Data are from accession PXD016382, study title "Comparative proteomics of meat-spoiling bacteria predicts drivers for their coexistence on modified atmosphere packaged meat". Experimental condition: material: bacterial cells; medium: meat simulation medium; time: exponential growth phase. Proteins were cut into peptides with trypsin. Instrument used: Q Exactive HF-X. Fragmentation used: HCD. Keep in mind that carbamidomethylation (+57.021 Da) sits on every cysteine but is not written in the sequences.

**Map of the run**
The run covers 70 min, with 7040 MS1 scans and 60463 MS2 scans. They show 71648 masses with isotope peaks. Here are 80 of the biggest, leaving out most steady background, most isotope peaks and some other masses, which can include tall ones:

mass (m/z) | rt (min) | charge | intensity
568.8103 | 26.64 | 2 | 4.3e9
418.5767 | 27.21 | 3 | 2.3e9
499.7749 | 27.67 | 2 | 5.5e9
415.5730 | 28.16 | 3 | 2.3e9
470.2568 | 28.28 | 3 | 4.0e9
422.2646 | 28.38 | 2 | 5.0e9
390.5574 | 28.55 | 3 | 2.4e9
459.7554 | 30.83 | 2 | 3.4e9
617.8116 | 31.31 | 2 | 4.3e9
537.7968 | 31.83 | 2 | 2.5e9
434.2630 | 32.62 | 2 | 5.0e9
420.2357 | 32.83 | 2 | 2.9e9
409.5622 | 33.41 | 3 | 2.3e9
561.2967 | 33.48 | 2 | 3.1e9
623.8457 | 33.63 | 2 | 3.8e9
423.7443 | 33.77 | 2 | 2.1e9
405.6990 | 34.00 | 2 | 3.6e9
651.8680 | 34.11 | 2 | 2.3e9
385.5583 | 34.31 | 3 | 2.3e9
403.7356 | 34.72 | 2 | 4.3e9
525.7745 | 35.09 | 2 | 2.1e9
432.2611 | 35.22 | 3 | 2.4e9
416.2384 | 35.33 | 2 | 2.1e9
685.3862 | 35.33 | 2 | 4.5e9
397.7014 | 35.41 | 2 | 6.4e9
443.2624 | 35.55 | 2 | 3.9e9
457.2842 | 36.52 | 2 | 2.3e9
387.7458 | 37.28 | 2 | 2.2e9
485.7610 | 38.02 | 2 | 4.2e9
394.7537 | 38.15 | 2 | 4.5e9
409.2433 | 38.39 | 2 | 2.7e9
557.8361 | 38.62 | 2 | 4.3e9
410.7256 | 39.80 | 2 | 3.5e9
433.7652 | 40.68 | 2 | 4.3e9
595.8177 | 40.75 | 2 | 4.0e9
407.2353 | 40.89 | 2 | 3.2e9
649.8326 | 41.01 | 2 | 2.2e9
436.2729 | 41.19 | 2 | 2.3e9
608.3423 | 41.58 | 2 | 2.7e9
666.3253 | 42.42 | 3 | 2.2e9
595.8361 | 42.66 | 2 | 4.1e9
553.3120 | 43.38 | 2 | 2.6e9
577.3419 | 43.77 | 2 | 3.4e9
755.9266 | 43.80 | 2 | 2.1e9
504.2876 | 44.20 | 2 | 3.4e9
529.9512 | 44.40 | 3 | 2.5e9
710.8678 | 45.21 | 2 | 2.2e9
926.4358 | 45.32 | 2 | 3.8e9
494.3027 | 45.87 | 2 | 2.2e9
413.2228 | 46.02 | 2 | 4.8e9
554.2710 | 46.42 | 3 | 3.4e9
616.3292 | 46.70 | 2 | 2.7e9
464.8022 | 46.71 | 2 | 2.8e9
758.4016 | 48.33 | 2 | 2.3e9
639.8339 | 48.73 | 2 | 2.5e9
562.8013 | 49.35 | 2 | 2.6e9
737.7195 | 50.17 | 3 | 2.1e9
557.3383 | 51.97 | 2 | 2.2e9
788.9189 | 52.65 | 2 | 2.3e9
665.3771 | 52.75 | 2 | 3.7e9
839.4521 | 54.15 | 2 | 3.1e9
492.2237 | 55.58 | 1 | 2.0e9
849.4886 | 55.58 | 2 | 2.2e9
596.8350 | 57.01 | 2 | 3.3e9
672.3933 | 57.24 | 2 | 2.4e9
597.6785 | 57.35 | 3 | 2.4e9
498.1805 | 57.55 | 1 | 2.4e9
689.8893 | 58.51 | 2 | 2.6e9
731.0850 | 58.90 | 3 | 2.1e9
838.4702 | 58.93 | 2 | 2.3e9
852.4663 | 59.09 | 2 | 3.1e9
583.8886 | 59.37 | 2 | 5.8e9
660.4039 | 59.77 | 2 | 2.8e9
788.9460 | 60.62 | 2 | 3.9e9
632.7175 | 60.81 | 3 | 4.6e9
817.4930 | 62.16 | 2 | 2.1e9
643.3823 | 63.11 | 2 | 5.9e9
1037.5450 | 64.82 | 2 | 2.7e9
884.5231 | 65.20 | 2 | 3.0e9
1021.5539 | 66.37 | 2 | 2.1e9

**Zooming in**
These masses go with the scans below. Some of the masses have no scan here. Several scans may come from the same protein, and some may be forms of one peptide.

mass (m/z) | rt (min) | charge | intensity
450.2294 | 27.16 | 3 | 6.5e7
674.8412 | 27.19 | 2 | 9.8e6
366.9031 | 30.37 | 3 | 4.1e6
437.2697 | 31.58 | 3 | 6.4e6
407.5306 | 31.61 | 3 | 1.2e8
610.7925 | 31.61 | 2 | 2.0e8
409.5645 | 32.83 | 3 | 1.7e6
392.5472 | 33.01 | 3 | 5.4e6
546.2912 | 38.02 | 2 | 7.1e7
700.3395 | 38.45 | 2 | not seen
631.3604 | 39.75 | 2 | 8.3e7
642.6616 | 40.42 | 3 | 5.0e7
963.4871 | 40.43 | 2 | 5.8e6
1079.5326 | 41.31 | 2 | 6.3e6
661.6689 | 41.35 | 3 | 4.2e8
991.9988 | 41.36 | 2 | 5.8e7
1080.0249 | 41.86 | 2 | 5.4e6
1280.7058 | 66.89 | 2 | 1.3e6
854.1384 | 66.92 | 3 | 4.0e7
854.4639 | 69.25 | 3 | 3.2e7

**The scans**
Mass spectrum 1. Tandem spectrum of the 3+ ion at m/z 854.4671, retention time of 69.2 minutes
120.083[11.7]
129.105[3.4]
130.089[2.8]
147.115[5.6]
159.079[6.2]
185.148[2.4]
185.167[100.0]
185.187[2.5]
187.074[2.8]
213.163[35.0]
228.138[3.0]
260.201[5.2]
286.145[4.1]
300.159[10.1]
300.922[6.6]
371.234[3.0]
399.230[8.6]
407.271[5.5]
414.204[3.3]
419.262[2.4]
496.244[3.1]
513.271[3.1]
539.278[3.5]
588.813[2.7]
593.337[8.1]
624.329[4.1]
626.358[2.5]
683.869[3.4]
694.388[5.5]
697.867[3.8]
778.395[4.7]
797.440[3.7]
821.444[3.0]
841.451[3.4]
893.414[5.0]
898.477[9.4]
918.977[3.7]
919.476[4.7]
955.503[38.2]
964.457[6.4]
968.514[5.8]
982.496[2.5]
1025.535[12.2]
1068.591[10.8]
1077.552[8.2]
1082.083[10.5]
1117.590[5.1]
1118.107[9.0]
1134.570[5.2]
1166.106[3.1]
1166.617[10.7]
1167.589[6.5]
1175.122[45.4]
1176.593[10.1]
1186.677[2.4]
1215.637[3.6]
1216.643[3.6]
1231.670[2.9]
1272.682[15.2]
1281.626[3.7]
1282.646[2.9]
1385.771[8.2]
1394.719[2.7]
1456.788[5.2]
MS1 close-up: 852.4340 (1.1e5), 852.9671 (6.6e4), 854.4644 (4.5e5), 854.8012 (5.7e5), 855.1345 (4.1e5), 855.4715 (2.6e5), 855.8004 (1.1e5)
Top hit: VLN[Deamidated]ALNVENHALGFLGGFTGEFIK (very high, 98%)
Annotation: a2 (185.167) | y22(2+) (1175.122) | y9 (955.503) | b2 (213.163) | y12 (1272.682) | y19(2+) (1025.535) | imm(F) (120.083) | y10 (1068.591) | y22-NH3(2+) (1166.617) | y20(2+) (1082.083) | internal LN[Deamidated]A (300.159) | y8 (898.477) | b4 (399.230) | y13 (1385.771) | y5 (593.337) | internal TG (159.079) | b9 (968.514) | y1 (147.115) | y3 (407.271) | y6 (694.388) | y2 (260.201) | y14 (1456.788) | y21(2+) (1117.590) | y17(2+)+i (919.476) | y17(2+) (918.977) | y15(2+) (797.440) | y11+i (1216.643) | y11 (1215.637) | y7 (841.451) | y1-H2O (129.105) | internal N[Deamidated]ALN (414.204) | y22-H2O(2+) (1166.106) | y23(3+) (821.444) | internal LN (228.138) | a4 (371.234) | y23(2+) (1231.670) | y1-NH3 (130.089) | internal N[Deamidated]A (187.074) | b11(2+) (588.813) | b6 (626.358)

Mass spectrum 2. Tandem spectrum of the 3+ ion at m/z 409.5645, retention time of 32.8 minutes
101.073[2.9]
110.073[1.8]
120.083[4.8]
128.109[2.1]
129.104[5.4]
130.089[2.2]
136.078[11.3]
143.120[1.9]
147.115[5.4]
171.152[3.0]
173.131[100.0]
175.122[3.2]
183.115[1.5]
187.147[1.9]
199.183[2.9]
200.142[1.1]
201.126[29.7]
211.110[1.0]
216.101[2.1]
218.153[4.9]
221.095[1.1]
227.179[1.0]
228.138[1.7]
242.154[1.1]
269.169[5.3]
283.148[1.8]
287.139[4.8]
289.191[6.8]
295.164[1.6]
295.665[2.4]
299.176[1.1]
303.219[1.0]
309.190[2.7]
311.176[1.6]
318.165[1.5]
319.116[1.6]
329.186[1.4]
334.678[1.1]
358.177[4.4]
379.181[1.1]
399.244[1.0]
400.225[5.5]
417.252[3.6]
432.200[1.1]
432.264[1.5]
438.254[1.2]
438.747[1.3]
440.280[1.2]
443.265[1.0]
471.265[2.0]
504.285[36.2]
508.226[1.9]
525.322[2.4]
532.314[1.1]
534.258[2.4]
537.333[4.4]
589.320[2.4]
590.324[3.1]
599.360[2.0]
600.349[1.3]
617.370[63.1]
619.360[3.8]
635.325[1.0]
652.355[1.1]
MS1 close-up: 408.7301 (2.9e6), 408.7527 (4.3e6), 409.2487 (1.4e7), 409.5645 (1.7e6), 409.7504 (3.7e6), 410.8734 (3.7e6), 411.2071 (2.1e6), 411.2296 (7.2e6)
Top hit: YGLQIDPHKR (high, 90%)
Annotation: imm(Y) (136.078) | y4(2+) (269.169) | y4 (537.333) | y1 (175.122) | imm(Q) (101.073) | imm(H) (110.073) | y7-NH3(2+) (438.747) | y3 (440.280) | y7-H2O(2+) (438.254) | y5 (652.355) | y9(2+) (532.314) | b2 (221.095) | y2 (303.219)

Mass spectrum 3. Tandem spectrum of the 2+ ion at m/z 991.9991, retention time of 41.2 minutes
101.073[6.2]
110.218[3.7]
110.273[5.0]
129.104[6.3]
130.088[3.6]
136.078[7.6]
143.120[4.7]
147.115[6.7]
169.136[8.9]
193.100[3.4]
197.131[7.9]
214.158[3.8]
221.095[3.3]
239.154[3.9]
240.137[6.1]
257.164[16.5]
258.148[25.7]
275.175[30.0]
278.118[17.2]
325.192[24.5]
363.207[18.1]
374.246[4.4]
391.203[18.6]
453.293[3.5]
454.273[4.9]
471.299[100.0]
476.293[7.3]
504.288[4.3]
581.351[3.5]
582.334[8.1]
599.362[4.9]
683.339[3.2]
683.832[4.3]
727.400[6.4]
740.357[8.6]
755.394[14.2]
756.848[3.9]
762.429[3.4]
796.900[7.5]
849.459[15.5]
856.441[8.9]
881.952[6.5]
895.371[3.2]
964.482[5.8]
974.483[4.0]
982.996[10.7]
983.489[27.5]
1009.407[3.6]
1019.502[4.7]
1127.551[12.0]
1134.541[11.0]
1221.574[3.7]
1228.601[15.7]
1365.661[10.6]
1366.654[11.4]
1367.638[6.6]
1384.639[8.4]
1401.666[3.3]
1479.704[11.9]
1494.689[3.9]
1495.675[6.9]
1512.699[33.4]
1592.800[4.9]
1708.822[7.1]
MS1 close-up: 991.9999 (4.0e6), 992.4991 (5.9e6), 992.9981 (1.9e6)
Top hit: GYGIINHTYDSYQPVQK (very high, 99%)
Annotation: y4 (471.299) | b13 (1512.699) | y2 (275.175) | precursor-NH3(2+) (983.489) | y2-NH3 (258.148) | internal QPV (325.192) | b4 (391.203) | a4 (363.207) | b3 (278.118) | y2-H2O (257.164) | y10 (1228.601) | y7 (849.459) | b7 (755.394) | y9 (1127.551) | y12 (1479.704) | y11+i (1366.654) | b10 (1134.541) | precursor-H2O(2+) (982.996) | y11 (1365.661) | b8 (856.441) | internal PV-CO (169.136) | y12(2+) (740.357) | b12 (1384.639) | y5-NH3 (582.334) | internal PV (197.131) | imm(Y) (136.078) | y13(2+) (796.900) | a5 (476.293) | b15 (1708.822) | b13-NH3 (1495.675) | y1 (147.115) | y15(2+) (881.952) | a7 (727.400) | y1-H2O (129.104) | imm(Q) (101.073) | y8 (964.482) | y13 (1592.800) | y4-NH3 (454.273) | y5 (599.362) | b9 (1019.502) | y3 (374.246) | b5 (504.288) | b13(2+) (756.848) | b13-H2O (1494.689) | b11 (1221.574) | y1-NH3 (130.088) | y6 (762.429) | a2 (193.100) | b2 (221.095) | y11(2+) (683.339)

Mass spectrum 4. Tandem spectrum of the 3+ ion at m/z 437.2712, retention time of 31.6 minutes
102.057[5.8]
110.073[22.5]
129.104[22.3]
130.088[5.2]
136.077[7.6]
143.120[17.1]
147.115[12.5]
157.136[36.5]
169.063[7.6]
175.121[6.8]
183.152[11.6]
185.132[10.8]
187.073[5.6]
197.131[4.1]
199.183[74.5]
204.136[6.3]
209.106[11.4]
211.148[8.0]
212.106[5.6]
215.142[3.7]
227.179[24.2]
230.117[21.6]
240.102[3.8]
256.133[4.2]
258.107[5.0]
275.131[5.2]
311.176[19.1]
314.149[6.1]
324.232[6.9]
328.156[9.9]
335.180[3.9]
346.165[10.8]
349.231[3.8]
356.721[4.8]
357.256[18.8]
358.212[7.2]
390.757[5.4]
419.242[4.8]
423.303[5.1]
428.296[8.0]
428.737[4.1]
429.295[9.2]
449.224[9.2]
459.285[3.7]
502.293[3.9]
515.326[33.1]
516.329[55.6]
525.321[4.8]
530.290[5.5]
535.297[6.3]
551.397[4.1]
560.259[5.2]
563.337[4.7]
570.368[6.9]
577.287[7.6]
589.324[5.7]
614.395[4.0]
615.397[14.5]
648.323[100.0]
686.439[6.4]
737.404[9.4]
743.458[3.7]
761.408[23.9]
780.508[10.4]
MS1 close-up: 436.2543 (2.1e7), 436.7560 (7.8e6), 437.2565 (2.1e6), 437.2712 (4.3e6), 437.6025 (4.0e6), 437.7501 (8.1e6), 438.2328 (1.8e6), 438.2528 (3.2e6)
Top hit: ALAHHPLLVKPN (moderate, 70%)
Annotation: a2 (157.136) | imm(H) (110.073) | y2 (230.117) | b2 (185.132) | y7 (780.508) | y3 (358.212) | y5 (570.368) | y2-H2O (212.106) | b5 (530.290) | y7(2+) (390.757) | y10(2+) (563.337) | a5 (502.293) | y8(2+) (459.285)

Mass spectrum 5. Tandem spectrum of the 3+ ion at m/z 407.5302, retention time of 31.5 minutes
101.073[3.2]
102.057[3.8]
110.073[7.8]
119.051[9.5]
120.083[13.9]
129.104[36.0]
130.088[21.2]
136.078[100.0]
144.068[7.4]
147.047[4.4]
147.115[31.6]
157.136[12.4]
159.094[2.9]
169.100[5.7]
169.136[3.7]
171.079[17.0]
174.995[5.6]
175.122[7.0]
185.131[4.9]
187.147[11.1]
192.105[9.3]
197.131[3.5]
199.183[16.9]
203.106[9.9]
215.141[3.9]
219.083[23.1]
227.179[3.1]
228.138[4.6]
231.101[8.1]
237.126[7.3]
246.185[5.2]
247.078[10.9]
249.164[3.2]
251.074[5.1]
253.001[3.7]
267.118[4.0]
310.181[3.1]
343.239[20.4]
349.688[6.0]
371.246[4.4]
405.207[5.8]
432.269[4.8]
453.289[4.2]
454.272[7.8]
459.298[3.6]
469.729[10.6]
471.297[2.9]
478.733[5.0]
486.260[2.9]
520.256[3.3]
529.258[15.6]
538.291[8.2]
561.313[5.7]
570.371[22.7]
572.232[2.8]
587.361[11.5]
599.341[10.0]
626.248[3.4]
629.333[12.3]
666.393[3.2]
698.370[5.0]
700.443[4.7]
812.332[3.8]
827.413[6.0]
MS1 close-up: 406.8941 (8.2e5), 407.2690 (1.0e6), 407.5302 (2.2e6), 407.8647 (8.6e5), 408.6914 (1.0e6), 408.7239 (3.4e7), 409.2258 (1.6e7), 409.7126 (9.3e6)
Top hit: YTEEHEWVK (very high, 99%)
Annotation: imm(Y) (136.078) | y1-H2O (129.104) | y1 (147.115) | y1-NH3 (130.088) | y8(2+) (529.258) | y7-H2O(2+) (469.729) | imm(H) (110.073) | a2 (237.126) | y5(2+) (349.688) | y6 (827.413) | y6-H2O(2+) (405.207) | y4 (561.313) | y2 (246.185) | y5 (698.370) | y7(2+) (478.733) | y3 (432.269) | imm(E) (102.057) | y8-H2O(2+) (520.256) | imm(W) (159.094)

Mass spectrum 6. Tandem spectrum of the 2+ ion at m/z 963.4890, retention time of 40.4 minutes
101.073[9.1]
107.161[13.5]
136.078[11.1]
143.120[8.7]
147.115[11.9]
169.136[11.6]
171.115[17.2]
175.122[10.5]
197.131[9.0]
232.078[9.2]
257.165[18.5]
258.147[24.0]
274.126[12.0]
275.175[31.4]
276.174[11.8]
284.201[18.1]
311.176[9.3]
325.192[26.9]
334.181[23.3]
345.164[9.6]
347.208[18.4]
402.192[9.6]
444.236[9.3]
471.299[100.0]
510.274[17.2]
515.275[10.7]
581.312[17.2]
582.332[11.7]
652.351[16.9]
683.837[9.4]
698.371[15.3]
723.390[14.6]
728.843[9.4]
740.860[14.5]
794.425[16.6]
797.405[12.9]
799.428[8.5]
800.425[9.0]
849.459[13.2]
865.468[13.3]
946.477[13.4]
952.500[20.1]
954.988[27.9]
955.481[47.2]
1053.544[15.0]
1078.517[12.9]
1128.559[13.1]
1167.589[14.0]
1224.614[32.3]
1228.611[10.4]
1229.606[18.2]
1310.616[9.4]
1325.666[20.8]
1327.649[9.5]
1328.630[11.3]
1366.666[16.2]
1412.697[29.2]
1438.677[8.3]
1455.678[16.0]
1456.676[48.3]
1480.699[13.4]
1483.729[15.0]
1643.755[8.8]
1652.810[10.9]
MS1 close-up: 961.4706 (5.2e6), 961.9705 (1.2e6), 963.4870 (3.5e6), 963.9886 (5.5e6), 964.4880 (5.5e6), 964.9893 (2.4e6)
Relative to scan 3, the neutral mass is about 57.02 Da lighter. Shared peaks include scan 3's y1, y2, y4, y7 and y10. Moved by the same mass: scan 3's b4 to 334.181 (b3 here), b7 to 698.371 (b6 here), b8 to 799.428 (b7 here), b13 to 1455.678 (b12 here).
Top hit: YGIINHTYDSYQPVQK (high, 90%)
Annotation: y4 (471.299) | y2 (275.175) | internal QPV (325.192) | y2-NH3 (258.147) | b3 (334.181) | y2-H2O (257.165) | internal GII (284.201) | b12 (1455.678) | b6 (698.371) | y8-H2O (946.477) | y7 (849.459) | y1 (147.115) | y5-NH3 (582.332) | imm(Y) (136.078) | y10 (1228.611) | imm(Q) (101.073) | b7 (799.428)

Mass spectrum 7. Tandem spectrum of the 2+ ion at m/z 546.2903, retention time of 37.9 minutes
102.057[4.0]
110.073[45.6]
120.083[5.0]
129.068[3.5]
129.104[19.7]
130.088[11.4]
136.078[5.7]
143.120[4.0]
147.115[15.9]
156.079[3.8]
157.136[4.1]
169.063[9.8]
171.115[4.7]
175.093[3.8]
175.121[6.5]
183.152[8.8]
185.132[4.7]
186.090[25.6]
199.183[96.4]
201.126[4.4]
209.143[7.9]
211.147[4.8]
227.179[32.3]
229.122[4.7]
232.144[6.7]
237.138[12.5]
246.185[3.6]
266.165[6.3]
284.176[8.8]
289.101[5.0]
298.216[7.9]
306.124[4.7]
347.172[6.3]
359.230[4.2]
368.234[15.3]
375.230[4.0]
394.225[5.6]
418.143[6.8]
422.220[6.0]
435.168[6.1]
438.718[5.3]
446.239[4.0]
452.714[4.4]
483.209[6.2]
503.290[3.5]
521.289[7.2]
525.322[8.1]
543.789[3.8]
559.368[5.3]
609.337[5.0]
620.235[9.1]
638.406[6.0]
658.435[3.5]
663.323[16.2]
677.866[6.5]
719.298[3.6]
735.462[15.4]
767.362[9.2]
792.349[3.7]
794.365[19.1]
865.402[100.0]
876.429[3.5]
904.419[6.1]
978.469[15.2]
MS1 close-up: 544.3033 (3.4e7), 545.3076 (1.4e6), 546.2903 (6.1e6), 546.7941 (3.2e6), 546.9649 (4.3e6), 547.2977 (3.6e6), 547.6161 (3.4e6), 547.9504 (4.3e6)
Top hit: IIAMCQEVK (very high, 99%)
Annotation: y7 (865.402) | a2 (199.183) | b2 (227.179) | y1-H2O (129.104) | y6 (794.365) | y5 (663.323) | y1 (147.115) | y1-NH3 (130.088) | b3 (298.216) | internal CQE (418.143) | internal CQ (289.101) | internal IA (185.132) | internal EV (229.122) | internal EV-CO (201.126) | internal IA-CO (157.136) | y3 (375.230) | imm(E) (102.057) | y2 (246.185) | y4 (503.290)
Probably mixed in: GQVHVMDHPLIQHK [z=3] - b2 (186.090) | y2 (284.176) | b4 (422.220) | b5 (521.289) | y4 (525.322) | y5 (638.406) | y6 (735.462) | b7 (767.362) | b8 (904.419)

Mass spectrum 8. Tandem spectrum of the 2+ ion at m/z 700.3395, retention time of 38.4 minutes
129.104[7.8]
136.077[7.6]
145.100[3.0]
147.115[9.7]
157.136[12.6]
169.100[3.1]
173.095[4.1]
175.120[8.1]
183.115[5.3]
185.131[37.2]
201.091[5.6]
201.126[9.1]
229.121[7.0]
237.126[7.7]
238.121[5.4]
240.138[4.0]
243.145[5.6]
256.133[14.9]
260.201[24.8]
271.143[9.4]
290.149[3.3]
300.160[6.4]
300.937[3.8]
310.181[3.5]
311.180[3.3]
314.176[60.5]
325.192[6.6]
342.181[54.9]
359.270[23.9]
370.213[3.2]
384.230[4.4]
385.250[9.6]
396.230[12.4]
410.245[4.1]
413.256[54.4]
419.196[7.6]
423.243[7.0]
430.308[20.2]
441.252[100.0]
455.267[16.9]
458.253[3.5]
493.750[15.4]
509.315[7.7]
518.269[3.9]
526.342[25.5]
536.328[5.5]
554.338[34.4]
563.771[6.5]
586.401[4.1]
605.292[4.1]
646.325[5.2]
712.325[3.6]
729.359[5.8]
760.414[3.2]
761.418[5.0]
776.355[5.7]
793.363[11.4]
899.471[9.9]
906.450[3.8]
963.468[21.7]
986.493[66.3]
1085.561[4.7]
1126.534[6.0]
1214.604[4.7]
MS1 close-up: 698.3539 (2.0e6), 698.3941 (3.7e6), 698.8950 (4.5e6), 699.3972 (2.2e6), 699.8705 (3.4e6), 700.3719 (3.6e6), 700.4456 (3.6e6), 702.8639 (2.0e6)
Top hit: ATTYGIM[Oxidation]QVEDR (high, 90%)
Annotation: y8 (963.468) | b3-H2O (256.133) | y6 (793.363) | y8-CH4SO (899.471) | y1 (175.120) | imm(Y) (136.077) | y3 (419.196) | y9(2+) (563.771) | y9 (1126.534) | y6-CH4SO (729.359) | y5 (646.325) | y10-H2O(2+) (605.292) | b2 (173.095) | y4 (518.269) | y7 (906.450) | y2 (290.149) | a2 (145.100)
Probably mixed in: IAEVPLNEEEQK [z=2] - y1 (147.115) | b2 (185.131) | b3 (314.176) | y6 (776.355) | y8 (986.493) | y9 (1085.561) | y10 (1214.604)

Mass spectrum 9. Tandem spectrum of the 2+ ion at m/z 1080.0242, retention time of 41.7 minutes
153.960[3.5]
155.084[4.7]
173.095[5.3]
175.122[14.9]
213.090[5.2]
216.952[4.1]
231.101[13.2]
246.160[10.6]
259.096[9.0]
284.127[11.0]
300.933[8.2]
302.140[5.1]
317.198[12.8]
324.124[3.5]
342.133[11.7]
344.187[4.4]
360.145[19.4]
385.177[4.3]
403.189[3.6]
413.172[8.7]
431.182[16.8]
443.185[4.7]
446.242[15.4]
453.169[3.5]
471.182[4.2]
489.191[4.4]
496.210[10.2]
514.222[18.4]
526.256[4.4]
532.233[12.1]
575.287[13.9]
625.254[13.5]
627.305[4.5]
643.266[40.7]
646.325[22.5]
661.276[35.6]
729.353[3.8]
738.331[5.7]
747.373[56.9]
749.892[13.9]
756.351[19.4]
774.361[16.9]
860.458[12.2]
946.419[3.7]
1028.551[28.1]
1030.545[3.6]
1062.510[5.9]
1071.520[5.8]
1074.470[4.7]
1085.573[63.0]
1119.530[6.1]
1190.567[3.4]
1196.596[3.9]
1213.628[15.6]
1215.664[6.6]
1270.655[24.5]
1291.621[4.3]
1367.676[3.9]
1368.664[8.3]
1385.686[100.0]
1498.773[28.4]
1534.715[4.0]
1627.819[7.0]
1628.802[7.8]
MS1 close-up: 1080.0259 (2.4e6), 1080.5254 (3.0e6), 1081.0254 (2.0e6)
Top hit: ATEETEIN[Deamidated]GQGPAITAEEAAR (very high, 99%)
Annotation: y14 (1385.686) | y11 (1085.573) | y7 (747.373) | b6-H2O (643.266) | b6 (661.276) | y15 (1498.773) | y10 (1028.551) | y13 (1270.655) | y6 (646.325) | b7-H2O (756.351) | internal TEE (360.145) | b5-H2O (514.222) | b7 (774.361) | b4 (431.182) | y12 (1213.628) | y4 (446.242) | y1 (175.122) | y15(2+) (749.892) | y5 (575.287) | internal TE (231.101) | y3 (317.198) | y8 (860.458) | b5 (532.233) | internal TEE-H2O (342.133) | b3-H2O (284.127) | y2 (246.160) | internal EE (259.096) | b4-H2O (413.172) | y14-NH3 (1368.664) | y16 (1627.819) | precursor-NH3(2+) (1071.520) | b2 (173.095) | internal TE-H2O (213.090) | b3 (302.140) | b2-H2O (155.084) | b10 (1074.470) | internal TEI (344.187) | internal EETE (489.191) | y14-H2O (1367.676) | b9 (946.419) | a4 (403.189)

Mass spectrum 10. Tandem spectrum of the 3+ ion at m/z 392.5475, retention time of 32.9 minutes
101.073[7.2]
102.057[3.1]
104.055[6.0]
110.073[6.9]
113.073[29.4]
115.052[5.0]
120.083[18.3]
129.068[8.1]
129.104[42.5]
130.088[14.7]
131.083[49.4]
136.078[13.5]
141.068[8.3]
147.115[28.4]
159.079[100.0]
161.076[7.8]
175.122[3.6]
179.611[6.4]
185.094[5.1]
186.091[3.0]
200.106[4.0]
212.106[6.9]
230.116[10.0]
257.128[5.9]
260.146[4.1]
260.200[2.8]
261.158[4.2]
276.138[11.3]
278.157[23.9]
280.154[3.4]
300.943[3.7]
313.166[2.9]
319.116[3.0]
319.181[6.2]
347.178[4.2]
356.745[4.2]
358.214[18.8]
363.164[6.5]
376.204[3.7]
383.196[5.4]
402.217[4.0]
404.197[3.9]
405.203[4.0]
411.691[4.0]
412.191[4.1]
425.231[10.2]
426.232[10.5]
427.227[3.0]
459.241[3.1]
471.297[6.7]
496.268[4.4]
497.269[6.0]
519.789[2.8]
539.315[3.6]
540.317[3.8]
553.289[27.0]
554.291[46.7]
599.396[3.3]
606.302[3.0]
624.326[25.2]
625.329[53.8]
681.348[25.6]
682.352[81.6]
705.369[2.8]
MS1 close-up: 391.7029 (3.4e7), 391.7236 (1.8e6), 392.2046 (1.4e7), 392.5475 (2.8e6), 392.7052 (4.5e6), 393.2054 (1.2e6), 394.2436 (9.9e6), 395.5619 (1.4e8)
Top hit: M[Oxidation]SNDIKLPGGK (very high, 99%)
Annotation: y3(2+) (131.083) | y1-H2O (129.104) | y1 (147.115) | y4 (358.214) | y1-NH3 (130.088) | y5 (471.297) | y4(2+) (179.611) | imm(M) (104.055) | y3 (261.158) | y7(2+) (356.745) | y6 (599.396)
Probably mixed in: TGAGAFMK [z=2] - b2 (159.079) | b3 (230.116) | y2 (278.157) | y3 (425.231) | y4 (496.268) | y5 (553.289) | y6 (624.326) | y7 (681.348)

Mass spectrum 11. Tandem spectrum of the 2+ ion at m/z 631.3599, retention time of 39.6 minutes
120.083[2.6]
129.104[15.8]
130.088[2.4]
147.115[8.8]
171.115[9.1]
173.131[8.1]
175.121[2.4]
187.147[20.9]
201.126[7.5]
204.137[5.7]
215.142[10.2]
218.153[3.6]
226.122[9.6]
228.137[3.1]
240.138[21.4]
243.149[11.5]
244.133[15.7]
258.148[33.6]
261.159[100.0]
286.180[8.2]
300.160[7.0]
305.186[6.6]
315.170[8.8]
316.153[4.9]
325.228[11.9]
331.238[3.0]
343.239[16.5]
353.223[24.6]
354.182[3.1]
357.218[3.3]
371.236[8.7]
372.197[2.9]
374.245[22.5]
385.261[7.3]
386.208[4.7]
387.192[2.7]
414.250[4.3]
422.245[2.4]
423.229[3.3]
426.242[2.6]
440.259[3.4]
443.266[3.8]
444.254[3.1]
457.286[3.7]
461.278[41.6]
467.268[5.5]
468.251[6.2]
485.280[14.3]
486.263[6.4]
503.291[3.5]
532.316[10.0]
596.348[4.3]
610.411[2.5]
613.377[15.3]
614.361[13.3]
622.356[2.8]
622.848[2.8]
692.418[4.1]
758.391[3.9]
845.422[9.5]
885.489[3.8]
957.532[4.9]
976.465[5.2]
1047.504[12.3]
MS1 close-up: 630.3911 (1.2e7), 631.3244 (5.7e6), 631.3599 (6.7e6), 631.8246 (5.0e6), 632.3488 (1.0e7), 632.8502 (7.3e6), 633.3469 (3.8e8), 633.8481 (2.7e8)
Top hit: unassigned

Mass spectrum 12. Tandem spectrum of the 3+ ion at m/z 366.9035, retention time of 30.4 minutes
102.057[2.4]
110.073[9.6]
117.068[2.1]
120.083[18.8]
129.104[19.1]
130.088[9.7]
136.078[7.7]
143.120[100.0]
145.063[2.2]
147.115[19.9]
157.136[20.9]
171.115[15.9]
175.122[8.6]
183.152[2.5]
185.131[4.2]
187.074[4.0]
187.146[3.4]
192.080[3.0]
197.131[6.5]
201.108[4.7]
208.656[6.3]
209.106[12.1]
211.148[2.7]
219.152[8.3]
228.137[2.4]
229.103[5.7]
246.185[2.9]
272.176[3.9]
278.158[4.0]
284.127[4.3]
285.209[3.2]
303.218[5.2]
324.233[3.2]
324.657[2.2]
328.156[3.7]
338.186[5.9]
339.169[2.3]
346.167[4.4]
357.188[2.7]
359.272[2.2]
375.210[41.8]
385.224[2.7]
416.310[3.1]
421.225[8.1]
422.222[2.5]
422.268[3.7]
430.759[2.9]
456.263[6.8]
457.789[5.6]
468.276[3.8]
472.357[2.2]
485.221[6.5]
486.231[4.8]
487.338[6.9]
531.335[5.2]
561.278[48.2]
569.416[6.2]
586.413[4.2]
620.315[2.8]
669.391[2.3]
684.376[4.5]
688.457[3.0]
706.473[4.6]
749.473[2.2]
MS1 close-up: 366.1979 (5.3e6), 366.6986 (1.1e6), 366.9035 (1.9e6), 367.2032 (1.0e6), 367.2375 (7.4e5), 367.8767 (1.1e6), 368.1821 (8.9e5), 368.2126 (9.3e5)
Top hit: ALAHHPLLVK (very high, 99%)
Annotation: a2 (157.136) | y1 (147.115) | y1-H2O (129.104) | y1-NH3 (130.088) | imm(H) (110.073) | y5 (569.416) | y8(2+) (457.789) | y6 (706.473) | internal AHH (346.167) | b2 (185.131) | y7(2+) (422.268) | y5(2+) (285.209) | internal PLL (324.233) | y2 (246.185) | y3 (359.272) | y4 (472.357)

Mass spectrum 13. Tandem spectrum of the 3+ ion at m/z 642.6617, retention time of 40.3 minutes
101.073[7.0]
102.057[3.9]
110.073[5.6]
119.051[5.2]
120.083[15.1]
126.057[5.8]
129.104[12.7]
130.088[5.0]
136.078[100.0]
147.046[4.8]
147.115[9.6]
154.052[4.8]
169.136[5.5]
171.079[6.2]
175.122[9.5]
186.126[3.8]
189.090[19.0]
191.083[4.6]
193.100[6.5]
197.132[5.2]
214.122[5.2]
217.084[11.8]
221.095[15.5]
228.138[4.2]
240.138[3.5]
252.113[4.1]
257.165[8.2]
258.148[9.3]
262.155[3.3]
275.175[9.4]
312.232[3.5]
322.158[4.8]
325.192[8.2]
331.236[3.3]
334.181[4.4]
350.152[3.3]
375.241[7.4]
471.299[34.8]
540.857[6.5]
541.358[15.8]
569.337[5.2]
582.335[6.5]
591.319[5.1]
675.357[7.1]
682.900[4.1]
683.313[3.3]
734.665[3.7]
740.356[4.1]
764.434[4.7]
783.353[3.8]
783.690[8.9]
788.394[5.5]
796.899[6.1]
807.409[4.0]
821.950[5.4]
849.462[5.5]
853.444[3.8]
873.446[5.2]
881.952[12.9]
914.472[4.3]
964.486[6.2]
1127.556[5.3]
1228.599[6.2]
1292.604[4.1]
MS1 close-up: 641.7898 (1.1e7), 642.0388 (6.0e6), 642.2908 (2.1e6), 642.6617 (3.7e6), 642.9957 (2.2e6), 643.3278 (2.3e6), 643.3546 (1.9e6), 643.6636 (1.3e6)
The same neutral mass as scan 6, at another charge and at about the same time. The peaks in common include that scan's b3, y1, y2, y4, y7 and y10.
Top hit: YGIINHTYDSYQPVQK (very high, 99%)
Annotation: imm(Y) (136.078) | y4 (471.299) | b2 (221.095) | y15(2+) (881.952) | y1-H2O (129.104) | y1 (147.115) | y2 (275.175) | y2-NH3 (258.148) | y2-H2O (257.165) | internal QPV (325.192) | imm(Q) (101.073) | a2 (193.100) | y5-NH3 (582.335) | y10 (1228.599) | y8 (964.486) | y13(2+) (796.899) | imm(H) (110.073) | y13-NH3(2+) (788.394) | y7 (849.462) | internal PV-CO (169.136) | y9 (1127.556) | internal PV (197.132) | y15-NH3(2+) (873.446) | y1-NH3 (130.088) | b3 (334.181) | internal IN (228.138) | y12(2+) (740.356) | internal NH (252.113) | y14(2+) (853.444)

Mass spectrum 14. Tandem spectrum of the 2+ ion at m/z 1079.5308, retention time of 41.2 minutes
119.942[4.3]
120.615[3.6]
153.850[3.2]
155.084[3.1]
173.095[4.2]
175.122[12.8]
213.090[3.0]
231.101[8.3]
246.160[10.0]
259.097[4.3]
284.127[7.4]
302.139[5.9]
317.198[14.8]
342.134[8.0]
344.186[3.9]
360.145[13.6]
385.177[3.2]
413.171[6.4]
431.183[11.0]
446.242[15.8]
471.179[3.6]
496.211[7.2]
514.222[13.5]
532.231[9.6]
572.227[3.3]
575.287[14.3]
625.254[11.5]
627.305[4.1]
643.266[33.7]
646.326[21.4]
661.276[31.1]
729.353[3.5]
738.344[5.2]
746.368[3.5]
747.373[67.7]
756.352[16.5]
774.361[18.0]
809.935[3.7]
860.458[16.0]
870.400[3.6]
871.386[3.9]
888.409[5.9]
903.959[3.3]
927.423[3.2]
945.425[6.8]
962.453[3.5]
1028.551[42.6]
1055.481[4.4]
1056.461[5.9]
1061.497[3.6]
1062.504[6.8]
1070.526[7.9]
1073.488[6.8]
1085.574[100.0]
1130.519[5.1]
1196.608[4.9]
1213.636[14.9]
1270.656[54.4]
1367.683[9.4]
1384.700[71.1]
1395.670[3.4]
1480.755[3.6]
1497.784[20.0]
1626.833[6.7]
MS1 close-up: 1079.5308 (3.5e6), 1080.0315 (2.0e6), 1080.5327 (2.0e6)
Against scan 9, this peptide measures about 0.99 Da lighter. Shared peaks include that scan's y5, y6, y7, y8, y10, y11, y12 and y13. Shifted by that mass: scan 9's b9 to 945.425, b10 to 1073.488, y14 to 1384.700, y15 to 1497.784, y16 to 1626.833.
Top hit: ATEETEINGQGPAITAEEAAR (very high, 99%)
Annotation: y11 (1085.574) | y14 (1384.700) | y7 (747.373) | y13 (1270.656) | y10 (1028.551) | b6-H2O (643.266) | b6 (661.276) | y6 (646.326) | y15 (1497.784) | b7 (774.361) | b7-H2O (756.352) | y8 (860.458) | y4 (446.242) | y12 (1213.636) | y3 (317.198) | y5 (575.287) | internal TEE (360.145) | b5-H2O (514.222) | y1 (175.122) | b4 (431.183) | y2 (246.160) | b5 (532.231) | y14-NH3 (1367.683) | internal TE (231.101) | internal TEE-H2O (342.134) | precursor-H2O(2+) (1070.526) | b3-H2O (284.127) | b10 (1073.488) | b9 (945.425) | y16 (1626.833) | b4-H2O (413.171) | b3 (302.139) | b8 (888.409) | b10-NH3 (1056.461) | b11 (1130.519) | y12-NH3 (1196.608) | b10-H2O (1055.481) | internal EE (259.097) | b2 (173.095) | internal TEI (344.186) | b8-NH3 (871.386) | y15-NH3 (1480.755) | b8-H2O (870.400) | a7 (746.368) | b9-H2O (927.423) | b2-H2O (155.084) | internal TE-H2O (213.090)

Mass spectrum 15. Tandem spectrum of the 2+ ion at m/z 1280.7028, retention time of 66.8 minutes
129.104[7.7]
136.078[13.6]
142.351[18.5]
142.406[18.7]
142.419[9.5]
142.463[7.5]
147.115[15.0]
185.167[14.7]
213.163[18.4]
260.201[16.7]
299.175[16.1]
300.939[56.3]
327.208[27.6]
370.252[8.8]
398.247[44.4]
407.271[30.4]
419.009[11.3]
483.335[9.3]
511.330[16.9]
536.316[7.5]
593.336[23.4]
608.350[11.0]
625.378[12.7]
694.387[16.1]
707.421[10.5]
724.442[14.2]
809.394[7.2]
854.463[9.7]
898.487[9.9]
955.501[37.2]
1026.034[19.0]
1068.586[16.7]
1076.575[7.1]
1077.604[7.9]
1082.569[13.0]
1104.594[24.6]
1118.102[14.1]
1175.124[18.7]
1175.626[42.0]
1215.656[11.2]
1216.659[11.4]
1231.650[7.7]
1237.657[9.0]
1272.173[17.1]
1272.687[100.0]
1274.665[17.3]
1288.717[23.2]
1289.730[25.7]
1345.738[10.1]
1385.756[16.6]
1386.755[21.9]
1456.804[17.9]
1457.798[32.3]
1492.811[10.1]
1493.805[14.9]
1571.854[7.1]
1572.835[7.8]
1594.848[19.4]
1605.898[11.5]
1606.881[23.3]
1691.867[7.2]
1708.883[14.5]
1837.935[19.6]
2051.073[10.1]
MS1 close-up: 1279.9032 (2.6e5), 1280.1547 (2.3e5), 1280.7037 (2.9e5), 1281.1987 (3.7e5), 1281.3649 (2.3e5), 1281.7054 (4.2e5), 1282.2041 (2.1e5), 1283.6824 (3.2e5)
Compared with scan 1, the neutral mass is about 0.99 Da lighter. The peaks in common include that scan's y6, y8, y9, y10, y11, y12, y13 and y14. Moved by the same mass: that scan's b4 to 398.247, b6 to 625.378.
Top hit: VLNALNVENHALGFLGGFTGEFIK (very high, 99%)
Annotation: y12 (1272.687) | b4 (398.247) | b11 (1175.626) | y9 (955.501) | y3 (407.271) | b3 (327.208) | b12+i (1289.730) | b10 (1104.594) | y5 (593.336) | b12 (1288.717) | y13+i (1386.755) | b2 (213.163) | y14 (1456.804) | b5 (511.330) | y10 (1068.586) | y2 (260.201) | y13 (1385.756) | y6 (694.387) | internal LNA (299.175) | y1 (147.115) | b14+i (1493.805) | a2 (185.167) | b7 (724.442) | b6 (625.378) | b15 (1605.898) | y11+i (1216.659) | y11 (1215.656) | b6-NH3 (608.350) | b7-NH3 (707.421) | b13 (1345.738) | b14 (1492.811) | y8 (898.487) | y16(2+) (854.463) | a5 (483.335) | a4 (370.252) | y1-H2O (129.104) | y4 (536.316)

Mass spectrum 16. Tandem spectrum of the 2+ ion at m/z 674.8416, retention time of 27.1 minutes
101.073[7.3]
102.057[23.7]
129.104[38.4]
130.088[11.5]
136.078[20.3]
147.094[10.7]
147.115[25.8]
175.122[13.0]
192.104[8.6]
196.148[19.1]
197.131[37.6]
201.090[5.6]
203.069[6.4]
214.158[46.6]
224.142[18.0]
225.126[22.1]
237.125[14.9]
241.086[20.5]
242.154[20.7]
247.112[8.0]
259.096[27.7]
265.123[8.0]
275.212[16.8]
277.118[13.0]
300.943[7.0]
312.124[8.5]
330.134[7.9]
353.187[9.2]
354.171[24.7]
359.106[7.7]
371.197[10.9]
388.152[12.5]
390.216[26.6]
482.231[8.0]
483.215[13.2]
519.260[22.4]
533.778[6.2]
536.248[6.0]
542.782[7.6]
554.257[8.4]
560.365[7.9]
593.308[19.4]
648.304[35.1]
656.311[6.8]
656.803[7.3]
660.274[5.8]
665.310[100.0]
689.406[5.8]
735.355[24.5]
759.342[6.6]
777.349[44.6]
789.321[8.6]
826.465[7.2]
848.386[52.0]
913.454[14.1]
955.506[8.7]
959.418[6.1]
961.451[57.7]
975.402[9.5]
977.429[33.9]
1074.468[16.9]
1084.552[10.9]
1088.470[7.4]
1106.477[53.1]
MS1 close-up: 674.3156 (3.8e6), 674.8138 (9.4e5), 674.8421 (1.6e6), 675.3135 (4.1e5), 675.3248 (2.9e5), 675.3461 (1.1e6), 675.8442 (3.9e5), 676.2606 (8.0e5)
Relative to scan 5, this peptide measures about 128.10 Da heavier. Recurring here: that scan's y1. Shifted by that mass, divided by the ion's charge: scan 5's y3 to 560.365 (y4 here), y4 to 689.406 (y5 here), y5 to 826.465 (y6 here), y6 to 955.506 (y7 here), y7(2+) to 542.782 (y8(2+) here).
Top hit: YTEEHEWVKK (very high, 99%)
Annotation: y1-H2O (129.104) | y1 (147.115) | imm(E) (102.057) | imm(Y) (136.078) | y9(2+) (593.308) | b8 (1074.468) | y2 (275.212) | a2 (237.125) | y1-NH3 (130.088) | y8 (1084.552) | b7 (975.402) | y7 (955.506) | b6 (789.321) | b2 (265.123) | b2-H2O (247.112) | y4 (560.365) | y8(2+) (542.782) | y6 (826.465) | y8-H2O(2+) (533.778) | y5 (689.406) | b5 (660.274)

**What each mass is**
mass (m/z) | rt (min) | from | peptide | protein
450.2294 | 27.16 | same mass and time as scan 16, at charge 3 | YTEEHEWVKK | gcvH
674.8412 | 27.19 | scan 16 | YTEEHEWVKK | gcvH
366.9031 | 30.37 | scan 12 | ALAHHPLLVK | pfkB
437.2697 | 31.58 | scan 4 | ALAHHPLLVKPN (uncertain) | pfkB, if the peptide is right
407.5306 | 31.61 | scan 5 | YTEEHEWVK | gcvH
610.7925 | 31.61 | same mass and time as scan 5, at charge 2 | YTEEHEWVK | gcvH
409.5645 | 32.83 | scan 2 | YGLQIDPHKR | nupO
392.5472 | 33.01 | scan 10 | M[Oxidation]SNDIKLPGGK | pfkB
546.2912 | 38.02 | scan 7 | IIAMCQEVK | pfkB
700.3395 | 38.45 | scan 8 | ATTYGIM[Oxidation]QVEDR | typA
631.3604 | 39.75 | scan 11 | unknown | -
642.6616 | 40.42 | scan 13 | YGIINHTYDSYQPVQK | typA
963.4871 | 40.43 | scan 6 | YGIINHTYDSYQPVQK | typA
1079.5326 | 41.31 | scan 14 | ATEETEINGQGPAITAEEAAR | pfkB
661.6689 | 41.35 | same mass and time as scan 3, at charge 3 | GYGIINHTYDSYQPVQK | typA
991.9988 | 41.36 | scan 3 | GYGIINHTYDSYQPVQK | typA
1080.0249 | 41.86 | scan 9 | ATEETEIN[Deamidated]GQGPAITAEEAAR | pfkB
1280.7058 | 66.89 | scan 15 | VLNALNVENHALGFLGGFTGEFIK | pfkB
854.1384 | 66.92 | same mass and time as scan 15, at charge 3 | VLNALNVENHALGFLGGFTGEFIK | pfkB
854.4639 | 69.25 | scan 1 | VLN[Deamidated]ALNVENHALGFLGGFTGEFIK | pfkB

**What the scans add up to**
- Scans 1, 7, 9, 10, 12, 14 and 15: 5 peptides of Tagatose-6-phosphate kinase (pfkB, A0A1D2KNP4). These scans cover residues 28-38, 45-68, 95-115, 147-155 and 170-179 of its 307 residues. Scan 4 may belong here too.
- Scans 3, 6, 8 and 13: 3 peptides of Large ribosomal subunit assembly factor BipA (typA, A0A1D2L7H3). These scans cover residues 465-481 and 500-511 of its 609 residues.
- Scans 5 and 16: 2 peptides of Glycine cleavage system H protein (gcvH, A0A1D2LX22). These scans cover residues 9-18 of its 126 residues.